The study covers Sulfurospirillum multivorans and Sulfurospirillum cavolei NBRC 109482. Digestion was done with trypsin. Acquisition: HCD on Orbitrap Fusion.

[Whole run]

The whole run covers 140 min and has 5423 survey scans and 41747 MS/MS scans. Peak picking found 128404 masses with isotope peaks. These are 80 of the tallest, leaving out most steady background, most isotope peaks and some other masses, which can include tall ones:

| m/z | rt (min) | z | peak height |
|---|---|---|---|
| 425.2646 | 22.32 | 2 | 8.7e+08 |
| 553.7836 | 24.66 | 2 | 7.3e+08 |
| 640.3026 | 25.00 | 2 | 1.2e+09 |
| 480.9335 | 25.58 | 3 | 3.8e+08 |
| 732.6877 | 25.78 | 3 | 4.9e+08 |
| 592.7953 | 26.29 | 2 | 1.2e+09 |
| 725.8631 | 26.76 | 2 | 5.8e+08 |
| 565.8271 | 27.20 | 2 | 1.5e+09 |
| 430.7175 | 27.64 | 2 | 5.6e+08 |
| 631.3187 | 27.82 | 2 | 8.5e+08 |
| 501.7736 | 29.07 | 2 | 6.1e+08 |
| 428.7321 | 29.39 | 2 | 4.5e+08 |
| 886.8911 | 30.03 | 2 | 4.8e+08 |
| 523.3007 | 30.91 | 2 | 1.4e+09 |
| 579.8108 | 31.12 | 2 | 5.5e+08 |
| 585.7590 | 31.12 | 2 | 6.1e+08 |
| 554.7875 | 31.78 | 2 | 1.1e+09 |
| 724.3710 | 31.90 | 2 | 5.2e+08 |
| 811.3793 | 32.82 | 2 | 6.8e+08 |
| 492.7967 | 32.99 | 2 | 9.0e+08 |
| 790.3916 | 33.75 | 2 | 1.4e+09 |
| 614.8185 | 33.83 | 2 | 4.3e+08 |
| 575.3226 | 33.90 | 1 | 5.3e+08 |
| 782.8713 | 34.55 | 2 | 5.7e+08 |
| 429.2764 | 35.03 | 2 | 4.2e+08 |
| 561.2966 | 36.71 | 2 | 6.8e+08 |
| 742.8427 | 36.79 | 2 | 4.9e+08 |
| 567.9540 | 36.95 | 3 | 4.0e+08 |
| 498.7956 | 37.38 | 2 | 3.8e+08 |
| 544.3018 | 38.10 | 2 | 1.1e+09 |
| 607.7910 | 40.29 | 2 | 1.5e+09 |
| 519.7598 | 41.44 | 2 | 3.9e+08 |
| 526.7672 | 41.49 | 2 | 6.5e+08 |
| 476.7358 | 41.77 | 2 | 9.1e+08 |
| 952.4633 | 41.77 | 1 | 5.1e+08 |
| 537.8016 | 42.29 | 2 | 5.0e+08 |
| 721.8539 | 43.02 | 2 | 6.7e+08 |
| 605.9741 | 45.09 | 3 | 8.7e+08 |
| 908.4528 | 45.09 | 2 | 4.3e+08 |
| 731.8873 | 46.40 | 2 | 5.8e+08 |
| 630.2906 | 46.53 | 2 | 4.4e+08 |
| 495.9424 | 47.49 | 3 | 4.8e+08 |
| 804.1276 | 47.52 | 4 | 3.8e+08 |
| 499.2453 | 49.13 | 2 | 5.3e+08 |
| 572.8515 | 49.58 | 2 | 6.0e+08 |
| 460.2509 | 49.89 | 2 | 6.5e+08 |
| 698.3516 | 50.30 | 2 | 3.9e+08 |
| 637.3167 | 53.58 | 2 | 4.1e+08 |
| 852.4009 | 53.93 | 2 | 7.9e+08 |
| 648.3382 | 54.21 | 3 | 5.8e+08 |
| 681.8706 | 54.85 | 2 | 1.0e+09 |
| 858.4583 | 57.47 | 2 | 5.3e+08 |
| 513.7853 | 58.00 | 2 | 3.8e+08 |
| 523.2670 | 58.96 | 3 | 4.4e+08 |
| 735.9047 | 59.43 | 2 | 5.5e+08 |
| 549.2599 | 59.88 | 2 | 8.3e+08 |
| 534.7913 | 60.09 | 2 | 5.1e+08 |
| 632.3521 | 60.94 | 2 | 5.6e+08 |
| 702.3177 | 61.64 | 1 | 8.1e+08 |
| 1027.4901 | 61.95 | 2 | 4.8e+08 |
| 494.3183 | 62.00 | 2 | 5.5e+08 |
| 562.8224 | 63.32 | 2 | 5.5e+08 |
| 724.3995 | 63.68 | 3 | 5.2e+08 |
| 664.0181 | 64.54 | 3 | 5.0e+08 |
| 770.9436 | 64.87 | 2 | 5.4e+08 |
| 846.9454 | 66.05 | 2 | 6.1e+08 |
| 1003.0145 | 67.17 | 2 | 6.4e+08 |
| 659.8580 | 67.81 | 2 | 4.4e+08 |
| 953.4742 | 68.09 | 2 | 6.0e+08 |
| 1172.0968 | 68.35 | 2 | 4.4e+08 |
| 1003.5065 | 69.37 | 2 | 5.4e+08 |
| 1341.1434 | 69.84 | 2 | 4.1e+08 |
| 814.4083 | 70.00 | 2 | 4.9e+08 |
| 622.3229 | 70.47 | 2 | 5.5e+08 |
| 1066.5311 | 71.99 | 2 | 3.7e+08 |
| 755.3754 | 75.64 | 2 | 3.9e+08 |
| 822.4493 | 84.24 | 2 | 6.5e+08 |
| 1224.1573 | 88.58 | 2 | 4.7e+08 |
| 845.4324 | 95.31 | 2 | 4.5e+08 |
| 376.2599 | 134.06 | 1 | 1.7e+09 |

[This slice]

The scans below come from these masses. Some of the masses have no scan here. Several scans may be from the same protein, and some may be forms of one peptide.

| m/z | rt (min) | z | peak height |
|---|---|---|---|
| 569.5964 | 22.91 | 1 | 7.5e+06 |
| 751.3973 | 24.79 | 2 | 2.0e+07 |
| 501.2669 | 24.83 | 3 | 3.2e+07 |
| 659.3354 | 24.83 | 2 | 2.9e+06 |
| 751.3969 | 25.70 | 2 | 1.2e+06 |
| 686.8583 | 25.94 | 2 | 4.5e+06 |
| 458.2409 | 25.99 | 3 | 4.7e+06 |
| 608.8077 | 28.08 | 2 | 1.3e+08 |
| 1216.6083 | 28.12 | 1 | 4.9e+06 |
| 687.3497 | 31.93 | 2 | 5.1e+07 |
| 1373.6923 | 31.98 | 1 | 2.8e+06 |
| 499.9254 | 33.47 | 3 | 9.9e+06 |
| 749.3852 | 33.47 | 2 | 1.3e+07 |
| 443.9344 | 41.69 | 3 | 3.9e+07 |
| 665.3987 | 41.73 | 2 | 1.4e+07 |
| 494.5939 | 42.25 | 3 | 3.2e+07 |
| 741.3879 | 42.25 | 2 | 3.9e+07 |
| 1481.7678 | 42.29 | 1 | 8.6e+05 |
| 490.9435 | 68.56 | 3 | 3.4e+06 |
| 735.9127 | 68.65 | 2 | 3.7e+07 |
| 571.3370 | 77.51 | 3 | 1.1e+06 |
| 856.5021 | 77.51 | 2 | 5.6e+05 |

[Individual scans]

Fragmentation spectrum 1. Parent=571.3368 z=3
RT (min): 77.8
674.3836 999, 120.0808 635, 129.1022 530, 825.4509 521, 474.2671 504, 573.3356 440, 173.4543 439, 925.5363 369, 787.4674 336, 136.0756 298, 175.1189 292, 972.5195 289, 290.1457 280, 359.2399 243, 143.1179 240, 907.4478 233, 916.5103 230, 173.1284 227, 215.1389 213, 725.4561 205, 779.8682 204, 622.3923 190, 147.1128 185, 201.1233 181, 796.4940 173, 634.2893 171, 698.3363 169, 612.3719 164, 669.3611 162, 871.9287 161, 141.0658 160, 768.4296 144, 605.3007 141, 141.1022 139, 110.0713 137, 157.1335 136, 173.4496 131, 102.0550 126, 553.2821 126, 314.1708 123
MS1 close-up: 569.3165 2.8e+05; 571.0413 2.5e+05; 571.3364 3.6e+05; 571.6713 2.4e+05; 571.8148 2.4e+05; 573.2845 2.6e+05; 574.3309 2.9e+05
Suggested sequence: IKAVAELAEITVDAIR
ID confidence: 98%
Alternative assignments: n/a
Protein: Large ribosomal subunit protein uL15 (rplO, A0AA86AQG8)
Marked peaks: y1 = 175.12, y3 = 359.24, y4 = 474.27, y5 = 573.34, y6 = 674.38, y7 = 787.47, y8 = 916.51, b6 = 612.37, b7 = 725.46, b8 = 796.49, b9 = 925.54, int. AEL = 314.17, E immonium = 102.06

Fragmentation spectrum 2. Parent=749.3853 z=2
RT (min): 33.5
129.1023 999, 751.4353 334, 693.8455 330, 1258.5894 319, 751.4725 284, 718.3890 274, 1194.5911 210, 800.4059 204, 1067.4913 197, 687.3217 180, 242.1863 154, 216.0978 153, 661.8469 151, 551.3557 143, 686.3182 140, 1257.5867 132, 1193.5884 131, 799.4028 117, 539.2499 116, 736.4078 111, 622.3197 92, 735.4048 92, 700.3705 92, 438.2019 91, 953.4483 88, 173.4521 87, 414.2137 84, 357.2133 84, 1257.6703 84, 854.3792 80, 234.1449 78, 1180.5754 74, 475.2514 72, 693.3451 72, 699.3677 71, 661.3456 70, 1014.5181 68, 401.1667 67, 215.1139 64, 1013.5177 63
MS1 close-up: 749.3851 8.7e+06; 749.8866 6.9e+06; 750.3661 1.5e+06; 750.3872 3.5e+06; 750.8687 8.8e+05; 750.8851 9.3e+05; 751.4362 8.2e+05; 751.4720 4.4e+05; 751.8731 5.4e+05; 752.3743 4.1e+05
Suggested sequence: IKDENVIFTGM[Oxidation]SK
ID confidence: 90%
Alternative assignments: n/a
Protein: Large ribosomal subunit protein uL15 (rplO, A0AA86AQG8)
Marked peaks: y2 = 234.14, y4 = 438.20, y5 = 539.25, y6 = 686.32, y7 = 799.40, b2 = 242.19, b3 = 357.21, b6 = 699.37, y1-H2O = 129.10, y5-CH4SO = 475.25, y6-CH4SO = 622.32, y7-CH4SO = 735.40

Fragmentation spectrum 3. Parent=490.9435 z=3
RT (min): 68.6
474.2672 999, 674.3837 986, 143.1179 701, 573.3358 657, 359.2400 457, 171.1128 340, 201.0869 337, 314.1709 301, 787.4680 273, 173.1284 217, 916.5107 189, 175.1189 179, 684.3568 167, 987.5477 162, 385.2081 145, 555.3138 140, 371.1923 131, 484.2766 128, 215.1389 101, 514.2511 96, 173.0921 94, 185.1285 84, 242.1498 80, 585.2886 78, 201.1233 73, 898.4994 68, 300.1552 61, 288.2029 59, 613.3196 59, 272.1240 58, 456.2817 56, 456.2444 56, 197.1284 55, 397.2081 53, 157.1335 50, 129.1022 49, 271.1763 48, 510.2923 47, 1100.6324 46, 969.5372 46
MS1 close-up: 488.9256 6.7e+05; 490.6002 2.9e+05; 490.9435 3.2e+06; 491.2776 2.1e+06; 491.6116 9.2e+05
Relative to scan 1, this peptide measures about 241.18 Da lighter. The peaks in common include that scan's y1, y3, y4, y5, y6, y7 and y8. Shifted by that mass: that scan's b6 to 371.19 (b4 here), b7 to 484.28 (b5 here), b8 to 555.31 (b6 here), b9 to 684.36 (b7 here).
Suggested sequence: AVAELAEITVDAIR
ID confidence: 99%
Alternative assignments: n/a
Protein: Large ribosomal subunit protein uL15 (rplO, A0AA86AQG8)
Marked peaks: y1 = 175.12, y2 = 288.20, y3 = 359.24, y4 = 474.27, y5 = 573.34, y6 = 674.38, y7 = 787.47, y8 = 916.51, y9 = 987.55, y10 = 1100.63, b2 = 171.11, b3 = 242.15, b4 = 371.19, b5 = 484.28, b6 = 555.31, b7 = 684.36, y2-NH3 = 271.18, y9-H2O = 969.54, a2 = 143.12, a5 = 456.28, int. LA-CO = 157.13, int. AE-CO = 173.09, int. TV-CO = 173.13, int. LA = 185.13, int. IT-H2O = 197.13, int. AE = 201.09, int. TV = 201.12, int. IT = 215.14, int. VAE = 300.16, int. AEL = 314.17, int. AELA = 385.21

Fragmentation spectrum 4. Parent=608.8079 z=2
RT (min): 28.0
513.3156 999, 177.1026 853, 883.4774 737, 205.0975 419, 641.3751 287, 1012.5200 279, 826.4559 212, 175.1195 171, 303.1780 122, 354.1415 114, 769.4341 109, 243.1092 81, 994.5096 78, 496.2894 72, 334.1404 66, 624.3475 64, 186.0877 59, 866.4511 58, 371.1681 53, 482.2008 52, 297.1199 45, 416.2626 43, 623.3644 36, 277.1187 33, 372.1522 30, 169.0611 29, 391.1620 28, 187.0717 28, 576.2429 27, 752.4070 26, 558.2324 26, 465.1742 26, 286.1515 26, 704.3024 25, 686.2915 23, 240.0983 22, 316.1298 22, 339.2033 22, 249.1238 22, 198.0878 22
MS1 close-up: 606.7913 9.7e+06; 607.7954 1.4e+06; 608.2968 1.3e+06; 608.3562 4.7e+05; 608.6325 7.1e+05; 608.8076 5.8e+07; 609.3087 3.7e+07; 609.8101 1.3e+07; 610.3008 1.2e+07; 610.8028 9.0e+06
Suggested sequence: GFEGGQQPLQR
ID confidence: 99%
Alternative assignments: n/a
Protein: Large ribosomal subunit protein uL15 (rplO, A0AA86AQG8)
Marked peaks: y1 = 175.12, y2 = 303.18, y3 = 416.26, y4 = 513.32, y5 = 641.38, y6 = 769.43, y7 = 826.46, y8 = 883.48, y9 = 1012.52, b2 = 205.10, b3 = 334.14, b4 = 391.16, b6 = 576.24, b7 = 704.30, y2-NH3 = 286.15, y4-NH3 = 496.29, y5-NH3 = 624.35, y6-NH3 = 752.41, y8-NH3 = 866.45, y9-H2O = 994.51, b3-H2O = 316.13, b6-H2O = 558.23, b7-H2O = 686.29, a2 = 177.10, int. EG-H2O = 169.06, int. GQ = 186.09, int. EG = 187.07, int. GGQ = 243.11, int. FE-CO = 249.12, int. FE = 277.12, int. QPL = 339.20, int. GGQQ = 371.17, int. EGGQ = 372.15

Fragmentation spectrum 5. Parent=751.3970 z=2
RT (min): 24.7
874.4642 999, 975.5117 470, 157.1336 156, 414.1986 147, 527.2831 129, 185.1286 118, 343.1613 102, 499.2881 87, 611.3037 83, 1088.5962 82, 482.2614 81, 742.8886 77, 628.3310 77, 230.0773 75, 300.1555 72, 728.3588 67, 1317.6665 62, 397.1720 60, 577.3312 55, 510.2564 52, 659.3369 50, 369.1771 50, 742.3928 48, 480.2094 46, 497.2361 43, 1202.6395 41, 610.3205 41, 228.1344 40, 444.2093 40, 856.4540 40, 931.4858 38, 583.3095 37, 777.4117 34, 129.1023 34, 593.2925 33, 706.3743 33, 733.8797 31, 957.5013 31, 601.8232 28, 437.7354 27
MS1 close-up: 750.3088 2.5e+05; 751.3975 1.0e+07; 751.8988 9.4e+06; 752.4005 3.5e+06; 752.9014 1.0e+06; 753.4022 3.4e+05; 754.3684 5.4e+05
Suggested sequence: ALDNLTPAENSTKK
ID confidence: 99%
Alternative assignments: n/a
Protein: Large ribosomal subunit protein uL15 (rplO, A0AA86AQG8)
Marked peaks: y5 = 577.33, y6 = 706.37, y7 = 777.41, y8 = 874.46, y8 2+ = 437.74, y9 = 975.51, y10 = 1088.60, y11 = 1202.64, y11 2+ = 601.82, y12 = 1317.67, y12 2+ = 659.34, b2 = 185.13, b3 = 300.16, b4 = 414.20, b5 = 527.28, b6 = 628.33, y1-H2O = 129.10, y8-H2O = 856.45, y9-H2O = 957.50, b4-NH3 = 397.17, b5-NH3 = 510.26, b6-H2O = 610.32, b6-NH3 = 611.30, a2 = 157.13, a5 = 499.29, parent-H2O 2+ = 742.39, parent-NH3 2+ = 742.89, int. NL = 228.13, int. DN = 230.08, int. LDN = 343.16, int. DNLT = 444.21

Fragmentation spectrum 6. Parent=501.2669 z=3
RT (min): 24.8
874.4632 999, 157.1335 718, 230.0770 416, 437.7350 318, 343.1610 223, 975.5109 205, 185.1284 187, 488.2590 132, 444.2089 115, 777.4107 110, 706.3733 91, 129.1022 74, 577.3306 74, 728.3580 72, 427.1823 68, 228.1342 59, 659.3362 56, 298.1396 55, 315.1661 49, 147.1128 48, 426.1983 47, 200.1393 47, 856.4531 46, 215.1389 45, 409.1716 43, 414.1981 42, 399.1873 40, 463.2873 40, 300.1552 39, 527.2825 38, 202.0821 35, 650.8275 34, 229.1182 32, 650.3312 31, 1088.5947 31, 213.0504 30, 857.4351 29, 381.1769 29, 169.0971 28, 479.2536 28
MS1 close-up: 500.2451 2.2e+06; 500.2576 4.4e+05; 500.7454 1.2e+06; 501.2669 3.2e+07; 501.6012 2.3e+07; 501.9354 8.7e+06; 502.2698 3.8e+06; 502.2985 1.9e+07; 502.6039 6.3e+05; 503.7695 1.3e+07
Same neutral mass as scan 5, at another charge and at about the same time. The peaks in common include that scan's y5, y6, y7, y8, y8 2+, y9, y10 and y12 2+.
Suggested sequence: ALDNLTPAENSTKK
ID confidence: 99%
Alternative assignments: n/a
Protein: Large ribosomal subunit protein uL15 (rplO, A0AA86AQG8)
Marked peaks: y1 = 147.11, y4 = 463.29, y5 = 577.33, y6 = 706.37, y7 = 777.41, y8 = 874.46, y8 2+ = 437.74, y9 = 975.51, y9 2+ = 488.26, y10 = 1088.59, y12 2+ = 659.34, b2 = 185.13, b3 = 300.16, b4 = 414.20, b5 = 527.28, y1-H2O = 129.10, y8-H2O = 856.45, y8-NH3 = 857.44, y9-H2O 2+ = 479.25, y12-H2O 2+ = 650.33, y12-NH3 2+ = 650.83, a2 = 157.13, int. PA = 169.10, int. NL-CO = 200.14, int. NS = 202.08, int. LT = 215.14, int. NL = 228.13, int. LD = 229.12, int. DN = 230.08, int. PAE = 298.14, int. LDN = 343.16, int. TPAE = 399.19, int. DNLT = 444.21

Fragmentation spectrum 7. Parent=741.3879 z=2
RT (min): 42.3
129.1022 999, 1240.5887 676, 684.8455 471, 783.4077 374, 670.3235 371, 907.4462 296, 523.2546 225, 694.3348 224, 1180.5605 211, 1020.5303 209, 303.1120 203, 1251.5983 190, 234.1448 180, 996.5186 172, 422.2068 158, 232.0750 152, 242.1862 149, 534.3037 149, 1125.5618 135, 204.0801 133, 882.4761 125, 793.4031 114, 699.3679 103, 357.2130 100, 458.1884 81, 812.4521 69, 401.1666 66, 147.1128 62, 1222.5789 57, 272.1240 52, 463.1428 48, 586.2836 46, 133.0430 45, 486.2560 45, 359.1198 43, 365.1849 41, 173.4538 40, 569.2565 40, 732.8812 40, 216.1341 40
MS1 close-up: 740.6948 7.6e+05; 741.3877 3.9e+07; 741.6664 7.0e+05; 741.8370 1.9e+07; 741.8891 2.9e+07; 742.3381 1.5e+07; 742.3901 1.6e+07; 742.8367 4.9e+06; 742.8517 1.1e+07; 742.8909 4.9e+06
Against scan 2, the neutral mass is about 15.99 Da lighter. Shared peaks include that scan's b2, b3, b6 and y2. Moved by the same mass: scan 2's y4 to 422.21, y5 to 523.25, y6 to 670.32, y7 to 783.41.
Suggested sequence: IKDENVIFTGMSK
ID confidence: 99%
Alternative assignments: n/a
Protein: Large ribosomal subunit protein uL15 (rplO, A0AA86AQG8)
Marked peaks: y1 = 147.11, y2 = 234.14, y3 = 365.18, y4 = 422.21, y5 = 523.25, y6 = 670.32, y7 = 783.41, y8 = 882.48, y9 = 996.52, y10 = 1125.56, y11 = 1240.59, y12 2+ = 684.85, b2 = 242.19, b3 = 357.21, b4 = 486.26, b6 = 699.37, b7 = 812.45, y1-H2O = 129.10, y2-H2O = 216.13, y11-H2O = 1222.58, parent-NH3 2+ = 732.88, int. DEN = 359.12, int. DENV = 458.19
Another precursor seems to contribute: C[Carbamidomethyl]AAC[Carbamidomethyl]LNVC[Carbamidomethyl]PVYR, 2+, precursor 741.84. Ions: b2 = 232.08, b3 = 303.11, b4 = 463.14, y4 = 534.30, y5 = 694.33, y6 = 793.40, y7 = 907.45, y8 = 1020.53, y9 = 1180.56, y10 = 1251.60

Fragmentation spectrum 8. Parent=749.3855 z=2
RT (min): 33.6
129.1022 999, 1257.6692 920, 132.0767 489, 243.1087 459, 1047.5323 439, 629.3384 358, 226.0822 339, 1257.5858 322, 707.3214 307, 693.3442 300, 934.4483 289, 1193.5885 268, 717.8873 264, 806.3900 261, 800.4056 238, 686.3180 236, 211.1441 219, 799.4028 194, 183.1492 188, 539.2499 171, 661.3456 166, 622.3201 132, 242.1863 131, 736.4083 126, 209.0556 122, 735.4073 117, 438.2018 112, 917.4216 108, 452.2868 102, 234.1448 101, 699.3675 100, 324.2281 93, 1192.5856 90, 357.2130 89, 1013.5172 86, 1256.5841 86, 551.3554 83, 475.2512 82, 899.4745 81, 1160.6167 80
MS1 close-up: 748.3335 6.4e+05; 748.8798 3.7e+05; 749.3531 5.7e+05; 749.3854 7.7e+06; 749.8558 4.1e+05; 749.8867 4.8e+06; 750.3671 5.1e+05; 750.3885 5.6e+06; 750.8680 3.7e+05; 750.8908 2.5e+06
Same precursor as scan 2 and at about the same time. The peaks in common include that scan's b2, b3, b6, y2, y4, y5, y6 and y7.
Suggested sequence: IKDENVIFTGM[Oxidation]SK
ID confidence: 90%
Alternative assignments: n/a
Protein: Large ribosomal subunit protein uL15 (rplO, A0AA86AQG8)
Marked peaks: y2 = 234.14, y4 = 438.20, y5 = 539.25, y6 = 686.32, y7 = 799.40, y11 = 1256.58, b2 = 242.19, b3 = 357.21, b6 = 699.37, y1-H2O = 129.10, y5-CH4SO = 475.25, y6-CH4SO = 622.32, y7-CH4SO = 735.41, y11-CH4SO = 1192.59

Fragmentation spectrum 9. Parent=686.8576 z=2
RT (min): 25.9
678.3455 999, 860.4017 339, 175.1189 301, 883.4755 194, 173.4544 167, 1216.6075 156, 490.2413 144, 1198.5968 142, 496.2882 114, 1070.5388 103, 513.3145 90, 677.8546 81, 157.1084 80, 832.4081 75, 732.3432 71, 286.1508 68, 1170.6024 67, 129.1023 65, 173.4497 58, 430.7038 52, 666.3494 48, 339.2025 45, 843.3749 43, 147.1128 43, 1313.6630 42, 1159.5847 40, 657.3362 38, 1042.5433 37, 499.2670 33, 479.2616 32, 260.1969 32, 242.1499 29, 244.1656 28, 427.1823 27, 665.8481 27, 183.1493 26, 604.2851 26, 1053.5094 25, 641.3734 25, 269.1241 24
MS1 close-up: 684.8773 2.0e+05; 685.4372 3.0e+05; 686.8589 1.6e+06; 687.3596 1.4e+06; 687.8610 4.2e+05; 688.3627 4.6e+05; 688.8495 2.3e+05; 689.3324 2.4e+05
Relative to scan 4, the neutral mass is about 156.10 Da heavier. The peaks in common include scan 4's y1, y4, y5 and y8. Moved by the same mass: that scan's b3 to 490.24 (b4 here), b6 to 732.34 (b7 here), b7 to 860.40 (b8 here).
Suggested sequence: RGFEGGQQPLQR
ID confidence: 99%
Alternative assignments: n/a
Protein: Large ribosomal subunit protein uL15 (rplO, A0AA86AQG8)
Marked peaks: y1 = 175.12, y4 = 513.31, y5 = 641.37, y8 = 883.48, y10 = 1159.58, y11 = 1216.61, b4 = 490.24, b6 = 604.29, b7 = 732.34, b8 = 860.40, b8 2+ = 430.70, b10 = 1070.54, b11 = 1198.60, y1-H2O = 157.11, y2-NH3 = 286.15, y4-NH3 = 496.29, b8-NH3 = 843.37, b10-NH3 = 1053.51, a8 = 832.41, a10 = 1042.54, a11 = 1170.60, parent-H2O 2+ = 677.85, parent-NH3 2+ = 678.35, int. LQ = 242.15, int. QPL = 339.20

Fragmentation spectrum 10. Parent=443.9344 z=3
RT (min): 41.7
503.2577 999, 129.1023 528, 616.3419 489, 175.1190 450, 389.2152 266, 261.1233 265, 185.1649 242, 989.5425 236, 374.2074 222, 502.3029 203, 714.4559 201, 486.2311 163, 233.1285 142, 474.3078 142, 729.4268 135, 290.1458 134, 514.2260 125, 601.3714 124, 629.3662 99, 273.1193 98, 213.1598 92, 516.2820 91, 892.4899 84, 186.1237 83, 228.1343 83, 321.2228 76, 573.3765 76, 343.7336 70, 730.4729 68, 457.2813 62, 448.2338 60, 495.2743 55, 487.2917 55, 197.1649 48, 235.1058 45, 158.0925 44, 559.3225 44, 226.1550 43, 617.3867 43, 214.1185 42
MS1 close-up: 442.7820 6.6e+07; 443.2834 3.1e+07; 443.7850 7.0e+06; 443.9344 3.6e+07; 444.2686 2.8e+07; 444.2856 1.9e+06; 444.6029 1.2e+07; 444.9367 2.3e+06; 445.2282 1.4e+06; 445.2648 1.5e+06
Suggested sequence: IVKPYIINVDR
ID confidence: 99%
Alternative assignments: n/a
Protein: Large ribosomal subunit protein uL15 (rplO, A0AA86AQG8)
Marked peaks: y1 = 175.12, y2 = 290.15, y3 = 389.22, y4 = 503.26, y5 = 616.34, y6 = 729.43, y7 = 892.49, y8 = 989.54, y8 2+ = 495.27, y9 2+ = 559.32, b2 = 213.16, b5 = 601.37, b6 = 714.46, y1-NH3 = 158.09, y2-NH3 = 273.12, y4-NH3 = 486.23, a2 = 185.16, a5 = 573.38, int. NV-CO = 186.12, int. NV = 214.12, int. KP = 226.16, int. IN = 228.13, int. PY-CO = 233.13, int. PY = 261.12, int. PYI = 374.21, int. PYII = 487.29, int. KPYI = 502.30

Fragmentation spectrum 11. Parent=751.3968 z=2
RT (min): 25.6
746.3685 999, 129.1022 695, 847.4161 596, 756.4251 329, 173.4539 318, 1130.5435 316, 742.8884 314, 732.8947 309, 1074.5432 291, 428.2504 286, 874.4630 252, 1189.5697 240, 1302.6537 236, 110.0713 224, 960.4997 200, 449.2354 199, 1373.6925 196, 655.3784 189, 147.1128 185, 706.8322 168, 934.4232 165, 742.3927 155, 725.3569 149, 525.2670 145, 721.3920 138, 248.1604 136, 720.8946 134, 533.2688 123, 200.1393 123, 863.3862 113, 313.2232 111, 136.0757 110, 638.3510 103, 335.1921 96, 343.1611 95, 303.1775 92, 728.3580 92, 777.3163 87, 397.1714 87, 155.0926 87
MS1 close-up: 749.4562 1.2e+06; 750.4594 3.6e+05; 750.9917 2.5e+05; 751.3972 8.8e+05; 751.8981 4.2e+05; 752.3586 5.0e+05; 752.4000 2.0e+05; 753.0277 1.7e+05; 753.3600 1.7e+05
Suggested sequence: ALDNLTPAENSTKK
ID confidence: 60%
Alternative assignments: n/a
Protein: Large ribosomal subunit protein uL15 (rplO, A0AA86AQG8), if the peptide is right
Marked peaks: y1 = 147.11, y8 = 874.46, y1-H2O = 129.10, b4-NH3 = 397.17, parent-H2O 2+ = 742.39, parent-NH3 2+ = 742.89

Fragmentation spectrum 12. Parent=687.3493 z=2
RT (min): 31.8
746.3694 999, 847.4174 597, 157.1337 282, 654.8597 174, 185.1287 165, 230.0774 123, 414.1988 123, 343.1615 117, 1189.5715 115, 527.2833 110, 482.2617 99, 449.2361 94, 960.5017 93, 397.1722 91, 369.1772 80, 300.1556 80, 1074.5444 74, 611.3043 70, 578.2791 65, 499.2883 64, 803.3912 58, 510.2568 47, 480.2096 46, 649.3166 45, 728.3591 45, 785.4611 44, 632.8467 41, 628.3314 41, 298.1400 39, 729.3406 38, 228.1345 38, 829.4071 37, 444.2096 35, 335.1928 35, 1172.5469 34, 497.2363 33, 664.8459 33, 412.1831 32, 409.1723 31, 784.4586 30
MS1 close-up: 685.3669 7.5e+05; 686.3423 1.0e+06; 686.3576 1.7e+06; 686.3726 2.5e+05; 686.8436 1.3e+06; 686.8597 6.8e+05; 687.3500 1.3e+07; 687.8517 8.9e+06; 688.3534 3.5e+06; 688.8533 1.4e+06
Compared with scan 6, this peptide measures about 128.09 Da lighter. Recurring here: that scan's b2, b3, b4 and b5. Shifted by that mass: scan 6's y4 to 335.19 (y3 here), y5 to 449.24 (y4 here), y6 to 578.28 (y5 here), y7 to 649.32 (y6 here), y8 to 746.37 (y7 here).
Suggested sequence: ALDNLTPAENSTK
ID confidence: 99%
Alternative assignments: n/a
Protein: Large ribosomal subunit protein uL15 (rplO, A0AA86AQG8)
Marked peaks: y3 = 335.19, y4 = 449.24, y5 = 578.28, y6 = 649.32, y7 = 746.37, y8 = 847.42, y9 = 960.50, y10 = 1074.54, y11 = 1189.57, b2 = 185.13, b3 = 300.16, b4 = 414.20, b5 = 527.28, b6 = 628.33, y7-H2O = 728.36, y7-NH3 = 729.34, y8-H2O = 829.41, y11-NH3 = 1172.55, b4-NH3 = 397.17, b5-NH3 = 510.26, b6-NH3 = 611.30, a2 = 157.13, a5 = 499.29, int. NL = 228.13, int. DN = 230.08, int. PAE = 298.14, int. LDN = 343.16, int. PAEN = 412.18, int. DNLT = 444.21

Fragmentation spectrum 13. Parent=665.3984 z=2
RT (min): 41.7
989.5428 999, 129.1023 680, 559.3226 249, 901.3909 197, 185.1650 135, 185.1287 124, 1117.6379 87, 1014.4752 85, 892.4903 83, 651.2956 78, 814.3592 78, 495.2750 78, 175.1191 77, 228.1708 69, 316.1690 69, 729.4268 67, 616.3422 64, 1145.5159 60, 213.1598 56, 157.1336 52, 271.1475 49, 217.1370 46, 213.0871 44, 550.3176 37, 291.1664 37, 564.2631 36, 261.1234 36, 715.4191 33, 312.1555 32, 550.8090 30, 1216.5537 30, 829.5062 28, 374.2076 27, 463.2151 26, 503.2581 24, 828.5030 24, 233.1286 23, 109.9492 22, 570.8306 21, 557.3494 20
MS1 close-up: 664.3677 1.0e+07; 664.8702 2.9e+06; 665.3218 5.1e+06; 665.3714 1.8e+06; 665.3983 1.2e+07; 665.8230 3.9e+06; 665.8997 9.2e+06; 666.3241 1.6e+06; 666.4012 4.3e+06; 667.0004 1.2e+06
Same neutral mass as scan 10, at another charge and at about the same time. The peaks in common include scan 10's y1, y4, y5, y6, y7, y8, y8 2+ and y9 2+.
Suggested sequence: IVKPYIINVDR
ID confidence: 99%
Alternative assignments: n/a
Protein: Large ribosomal subunit protein uL15 (rplO, A0AA86AQG8)
Marked peaks: y1 = 175.12, y4 = 503.26, y5 = 616.34, y6 = 729.43, y7 = 892.49, y8 = 989.54, y8 2+ = 495.28, y9 = 1117.64, y9 2+ = 559.32, b2 = 213.16, y9-H2O 2+ = 550.32, y9-NH3 2+ = 550.81, a2 = 185.17, int. VK = 228.17, int. PY-CO = 233.13, int. PY = 261.12, int. PYI = 374.21

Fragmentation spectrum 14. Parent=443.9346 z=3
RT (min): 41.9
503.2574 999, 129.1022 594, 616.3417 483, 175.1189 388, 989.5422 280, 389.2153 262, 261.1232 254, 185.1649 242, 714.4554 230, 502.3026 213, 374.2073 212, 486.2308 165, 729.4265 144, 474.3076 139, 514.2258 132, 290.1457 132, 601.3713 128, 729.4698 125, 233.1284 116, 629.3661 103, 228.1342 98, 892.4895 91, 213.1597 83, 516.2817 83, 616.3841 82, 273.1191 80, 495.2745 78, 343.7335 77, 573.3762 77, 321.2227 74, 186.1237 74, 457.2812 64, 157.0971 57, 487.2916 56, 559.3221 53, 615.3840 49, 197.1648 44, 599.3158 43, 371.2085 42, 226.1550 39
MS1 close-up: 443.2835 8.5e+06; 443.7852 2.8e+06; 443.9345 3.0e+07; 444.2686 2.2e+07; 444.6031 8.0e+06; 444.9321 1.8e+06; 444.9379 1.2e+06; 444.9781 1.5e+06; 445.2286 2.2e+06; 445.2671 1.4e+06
Same neutral mass as scan 13, at another charge and at about the same time. The peaks in common include that scan's y1, y4, y5, y6, y7, y8, y8 2+ and y9 2+.
Suggested sequence: IVKPYIINVDR
ID confidence: 99%
Alternative assignments: n/a
Protein: Large ribosomal subunit protein uL15 (rplO, A0AA86AQG8)
Marked peaks: y1 = 175.12, y2 = 290.15, y3 = 389.22, y4 = 503.26, y5 = 616.34, y6 = 729.43, y7 = 892.49, y8 = 989.54, y8 2+ = 495.27, y9 2+ = 559.32, b2 = 213.16, b5 = 601.37, b6 = 714.46, y2-NH3 = 273.12, y3-H2O = 371.21, y4-NH3 = 486.23, y5-NH3 = 599.32, a2 = 185.16, a5 = 573.38, int. KP = 226.16, int. IN = 228.13, int. PY-CO = 233.13, int. PY = 261.12, int. PYI = 374.21, int. PYII = 487.29, int. KPYI = 502.30

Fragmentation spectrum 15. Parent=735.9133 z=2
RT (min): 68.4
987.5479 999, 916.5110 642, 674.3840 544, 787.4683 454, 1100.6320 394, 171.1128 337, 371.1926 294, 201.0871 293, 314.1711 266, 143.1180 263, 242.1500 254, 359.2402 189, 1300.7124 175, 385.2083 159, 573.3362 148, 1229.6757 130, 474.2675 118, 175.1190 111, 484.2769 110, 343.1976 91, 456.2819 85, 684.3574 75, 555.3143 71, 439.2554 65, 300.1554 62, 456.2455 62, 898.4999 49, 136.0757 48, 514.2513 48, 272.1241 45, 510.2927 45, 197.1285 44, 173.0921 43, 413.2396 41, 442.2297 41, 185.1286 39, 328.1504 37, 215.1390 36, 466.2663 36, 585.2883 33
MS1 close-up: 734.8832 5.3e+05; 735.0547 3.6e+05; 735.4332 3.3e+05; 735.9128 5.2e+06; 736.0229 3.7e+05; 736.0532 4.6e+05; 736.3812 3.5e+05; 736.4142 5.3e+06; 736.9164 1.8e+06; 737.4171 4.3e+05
The same neutral mass as scan 3, at another charge and at about the same time. The peaks in common include scan 3's y3, y4, y5, y6, y7, y8, y9 and y10.
Suggested sequence: AVAELAEITVDAIR
ID confidence: 99%
Alternative assignments: n/a
Protein: Large ribosomal subunit protein uL15 (rplO, A0AA86AQG8)
Marked peaks: y1 = 175.12, y3 = 359.24, y4 = 474.27, y5 = 573.34, y6 = 674.38, y7 = 787.47, y8 = 916.51, y9 = 987.55, y10 = 1100.63, y11 = 1229.68, y12 = 1300.71, b2 = 171.11, b3 = 242.15, b4 = 371.19, b5 = 484.28, b6 = 555.31, b7 = 684.36, b5-H2O = 466.27, a2 = 143.12, a4 = 343.20, a5 = 456.28, int. AE-CO = 173.09, int. LA = 185.13, int. IT-H2O = 197.13, int. AE = 201.09, int. IT = 215.14, int. VAE = 300.16, int. AEL = 314.17, int. AELA = 385.21, int. VAEL = 413.24

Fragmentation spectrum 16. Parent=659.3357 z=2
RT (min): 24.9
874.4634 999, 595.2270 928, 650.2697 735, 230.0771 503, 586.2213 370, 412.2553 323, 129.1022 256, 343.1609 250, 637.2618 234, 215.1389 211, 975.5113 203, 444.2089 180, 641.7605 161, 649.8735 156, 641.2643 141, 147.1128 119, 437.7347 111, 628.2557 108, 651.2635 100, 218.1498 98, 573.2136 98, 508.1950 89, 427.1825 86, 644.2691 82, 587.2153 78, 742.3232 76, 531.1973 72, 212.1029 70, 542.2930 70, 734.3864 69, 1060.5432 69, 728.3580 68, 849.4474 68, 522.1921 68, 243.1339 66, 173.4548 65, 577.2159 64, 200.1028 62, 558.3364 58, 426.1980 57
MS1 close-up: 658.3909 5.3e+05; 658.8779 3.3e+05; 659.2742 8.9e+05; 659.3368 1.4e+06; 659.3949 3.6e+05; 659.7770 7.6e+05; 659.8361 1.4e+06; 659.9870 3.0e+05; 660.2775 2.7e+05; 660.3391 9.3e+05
Against scan 6, the neutral mass is about 184.12 Da lighter. The two peak together, so the shorter may have broken off the longer in the ion source. Recurring here: that scan's y1, y8, y8 2+ and y9. Moved by the same mass: scan 6's b4 to 230.08 (b2 here), b5 to 343.16 (b3 here).
Suggested sequence: DNLTPAENSTKK
ID confidence: 80%
Alternative assignments: n/a
Protein: Large ribosomal subunit protein uL15 (rplO, A0AA86AQG8), if the peptide is right
Marked peaks: y1 = 147.11, y8 = 874.46, y8 2+ = 437.73, y9 = 975.51, b2 = 230.08, b3 = 343.16, b4 = 444.21, y1-H2O = 129.10, b4-H2O = 426.20, b4-NH3 = 427.18

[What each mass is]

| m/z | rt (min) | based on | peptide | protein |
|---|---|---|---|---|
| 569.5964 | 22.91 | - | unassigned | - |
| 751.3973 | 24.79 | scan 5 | ALDNLTPAENSTKK | rplO |
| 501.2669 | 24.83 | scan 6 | ALDNLTPAENSTKK | rplO |
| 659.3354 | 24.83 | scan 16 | DNLTPAENSTKK (uncertain) | rplO, if the peptide is right |
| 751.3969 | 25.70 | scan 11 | ALDNLTPAENSTKK (uncertain) | rplO, if the peptide is right |
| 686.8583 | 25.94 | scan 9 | RGFEGGQQPLQR | rplO |
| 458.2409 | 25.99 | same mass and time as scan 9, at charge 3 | RGFEGGQQPLQR | rplO |
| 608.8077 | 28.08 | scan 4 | GFEGGQQPLQR | rplO |
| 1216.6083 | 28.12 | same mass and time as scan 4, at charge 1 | GFEGGQQPLQR | rplO |
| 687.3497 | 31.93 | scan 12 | ALDNLTPAENSTK | rplO |
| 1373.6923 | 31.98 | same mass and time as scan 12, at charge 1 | ALDNLTPAENSTK | rplO |
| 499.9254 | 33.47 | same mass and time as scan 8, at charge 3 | IKDENVIFTGM[Oxidation]SK | rplO |
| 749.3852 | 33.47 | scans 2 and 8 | IKDENVIFTGM[Oxidation]SK | rplO |
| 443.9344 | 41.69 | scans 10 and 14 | IVKPYIINVDR | rplO |
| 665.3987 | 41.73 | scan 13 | IVKPYIINVDR | rplO |
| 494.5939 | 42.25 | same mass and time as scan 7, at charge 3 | IKDENVIFTGMSK | rplO |
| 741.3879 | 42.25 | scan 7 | IKDENVIFTGMSK | rplO |
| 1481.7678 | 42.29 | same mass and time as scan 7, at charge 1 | IKDENVIFTGMSK | rplO |
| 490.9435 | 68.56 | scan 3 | AVAELAEITVDAIR | rplO |
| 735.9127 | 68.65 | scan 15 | AVAELAEITVDAIR | rplO |
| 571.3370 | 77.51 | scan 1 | IKAVAELAEITVDAIR | rplO |
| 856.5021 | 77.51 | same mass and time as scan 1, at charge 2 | IKAVAELAEITVDAIR | rplO |

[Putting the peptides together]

- Scans 1, 2, 3, 4, 5, 6, 7, 8, 9, 10, 12, 13, 14 and 15: 8 peptides of Large ribosomal subunit protein uL15 (rplO, A0AA86AQG8). These scans cover residues 2-15, 48-59, 70-96 and 122-134 of its 134 residues. Scans 11 and 16 may belong here too.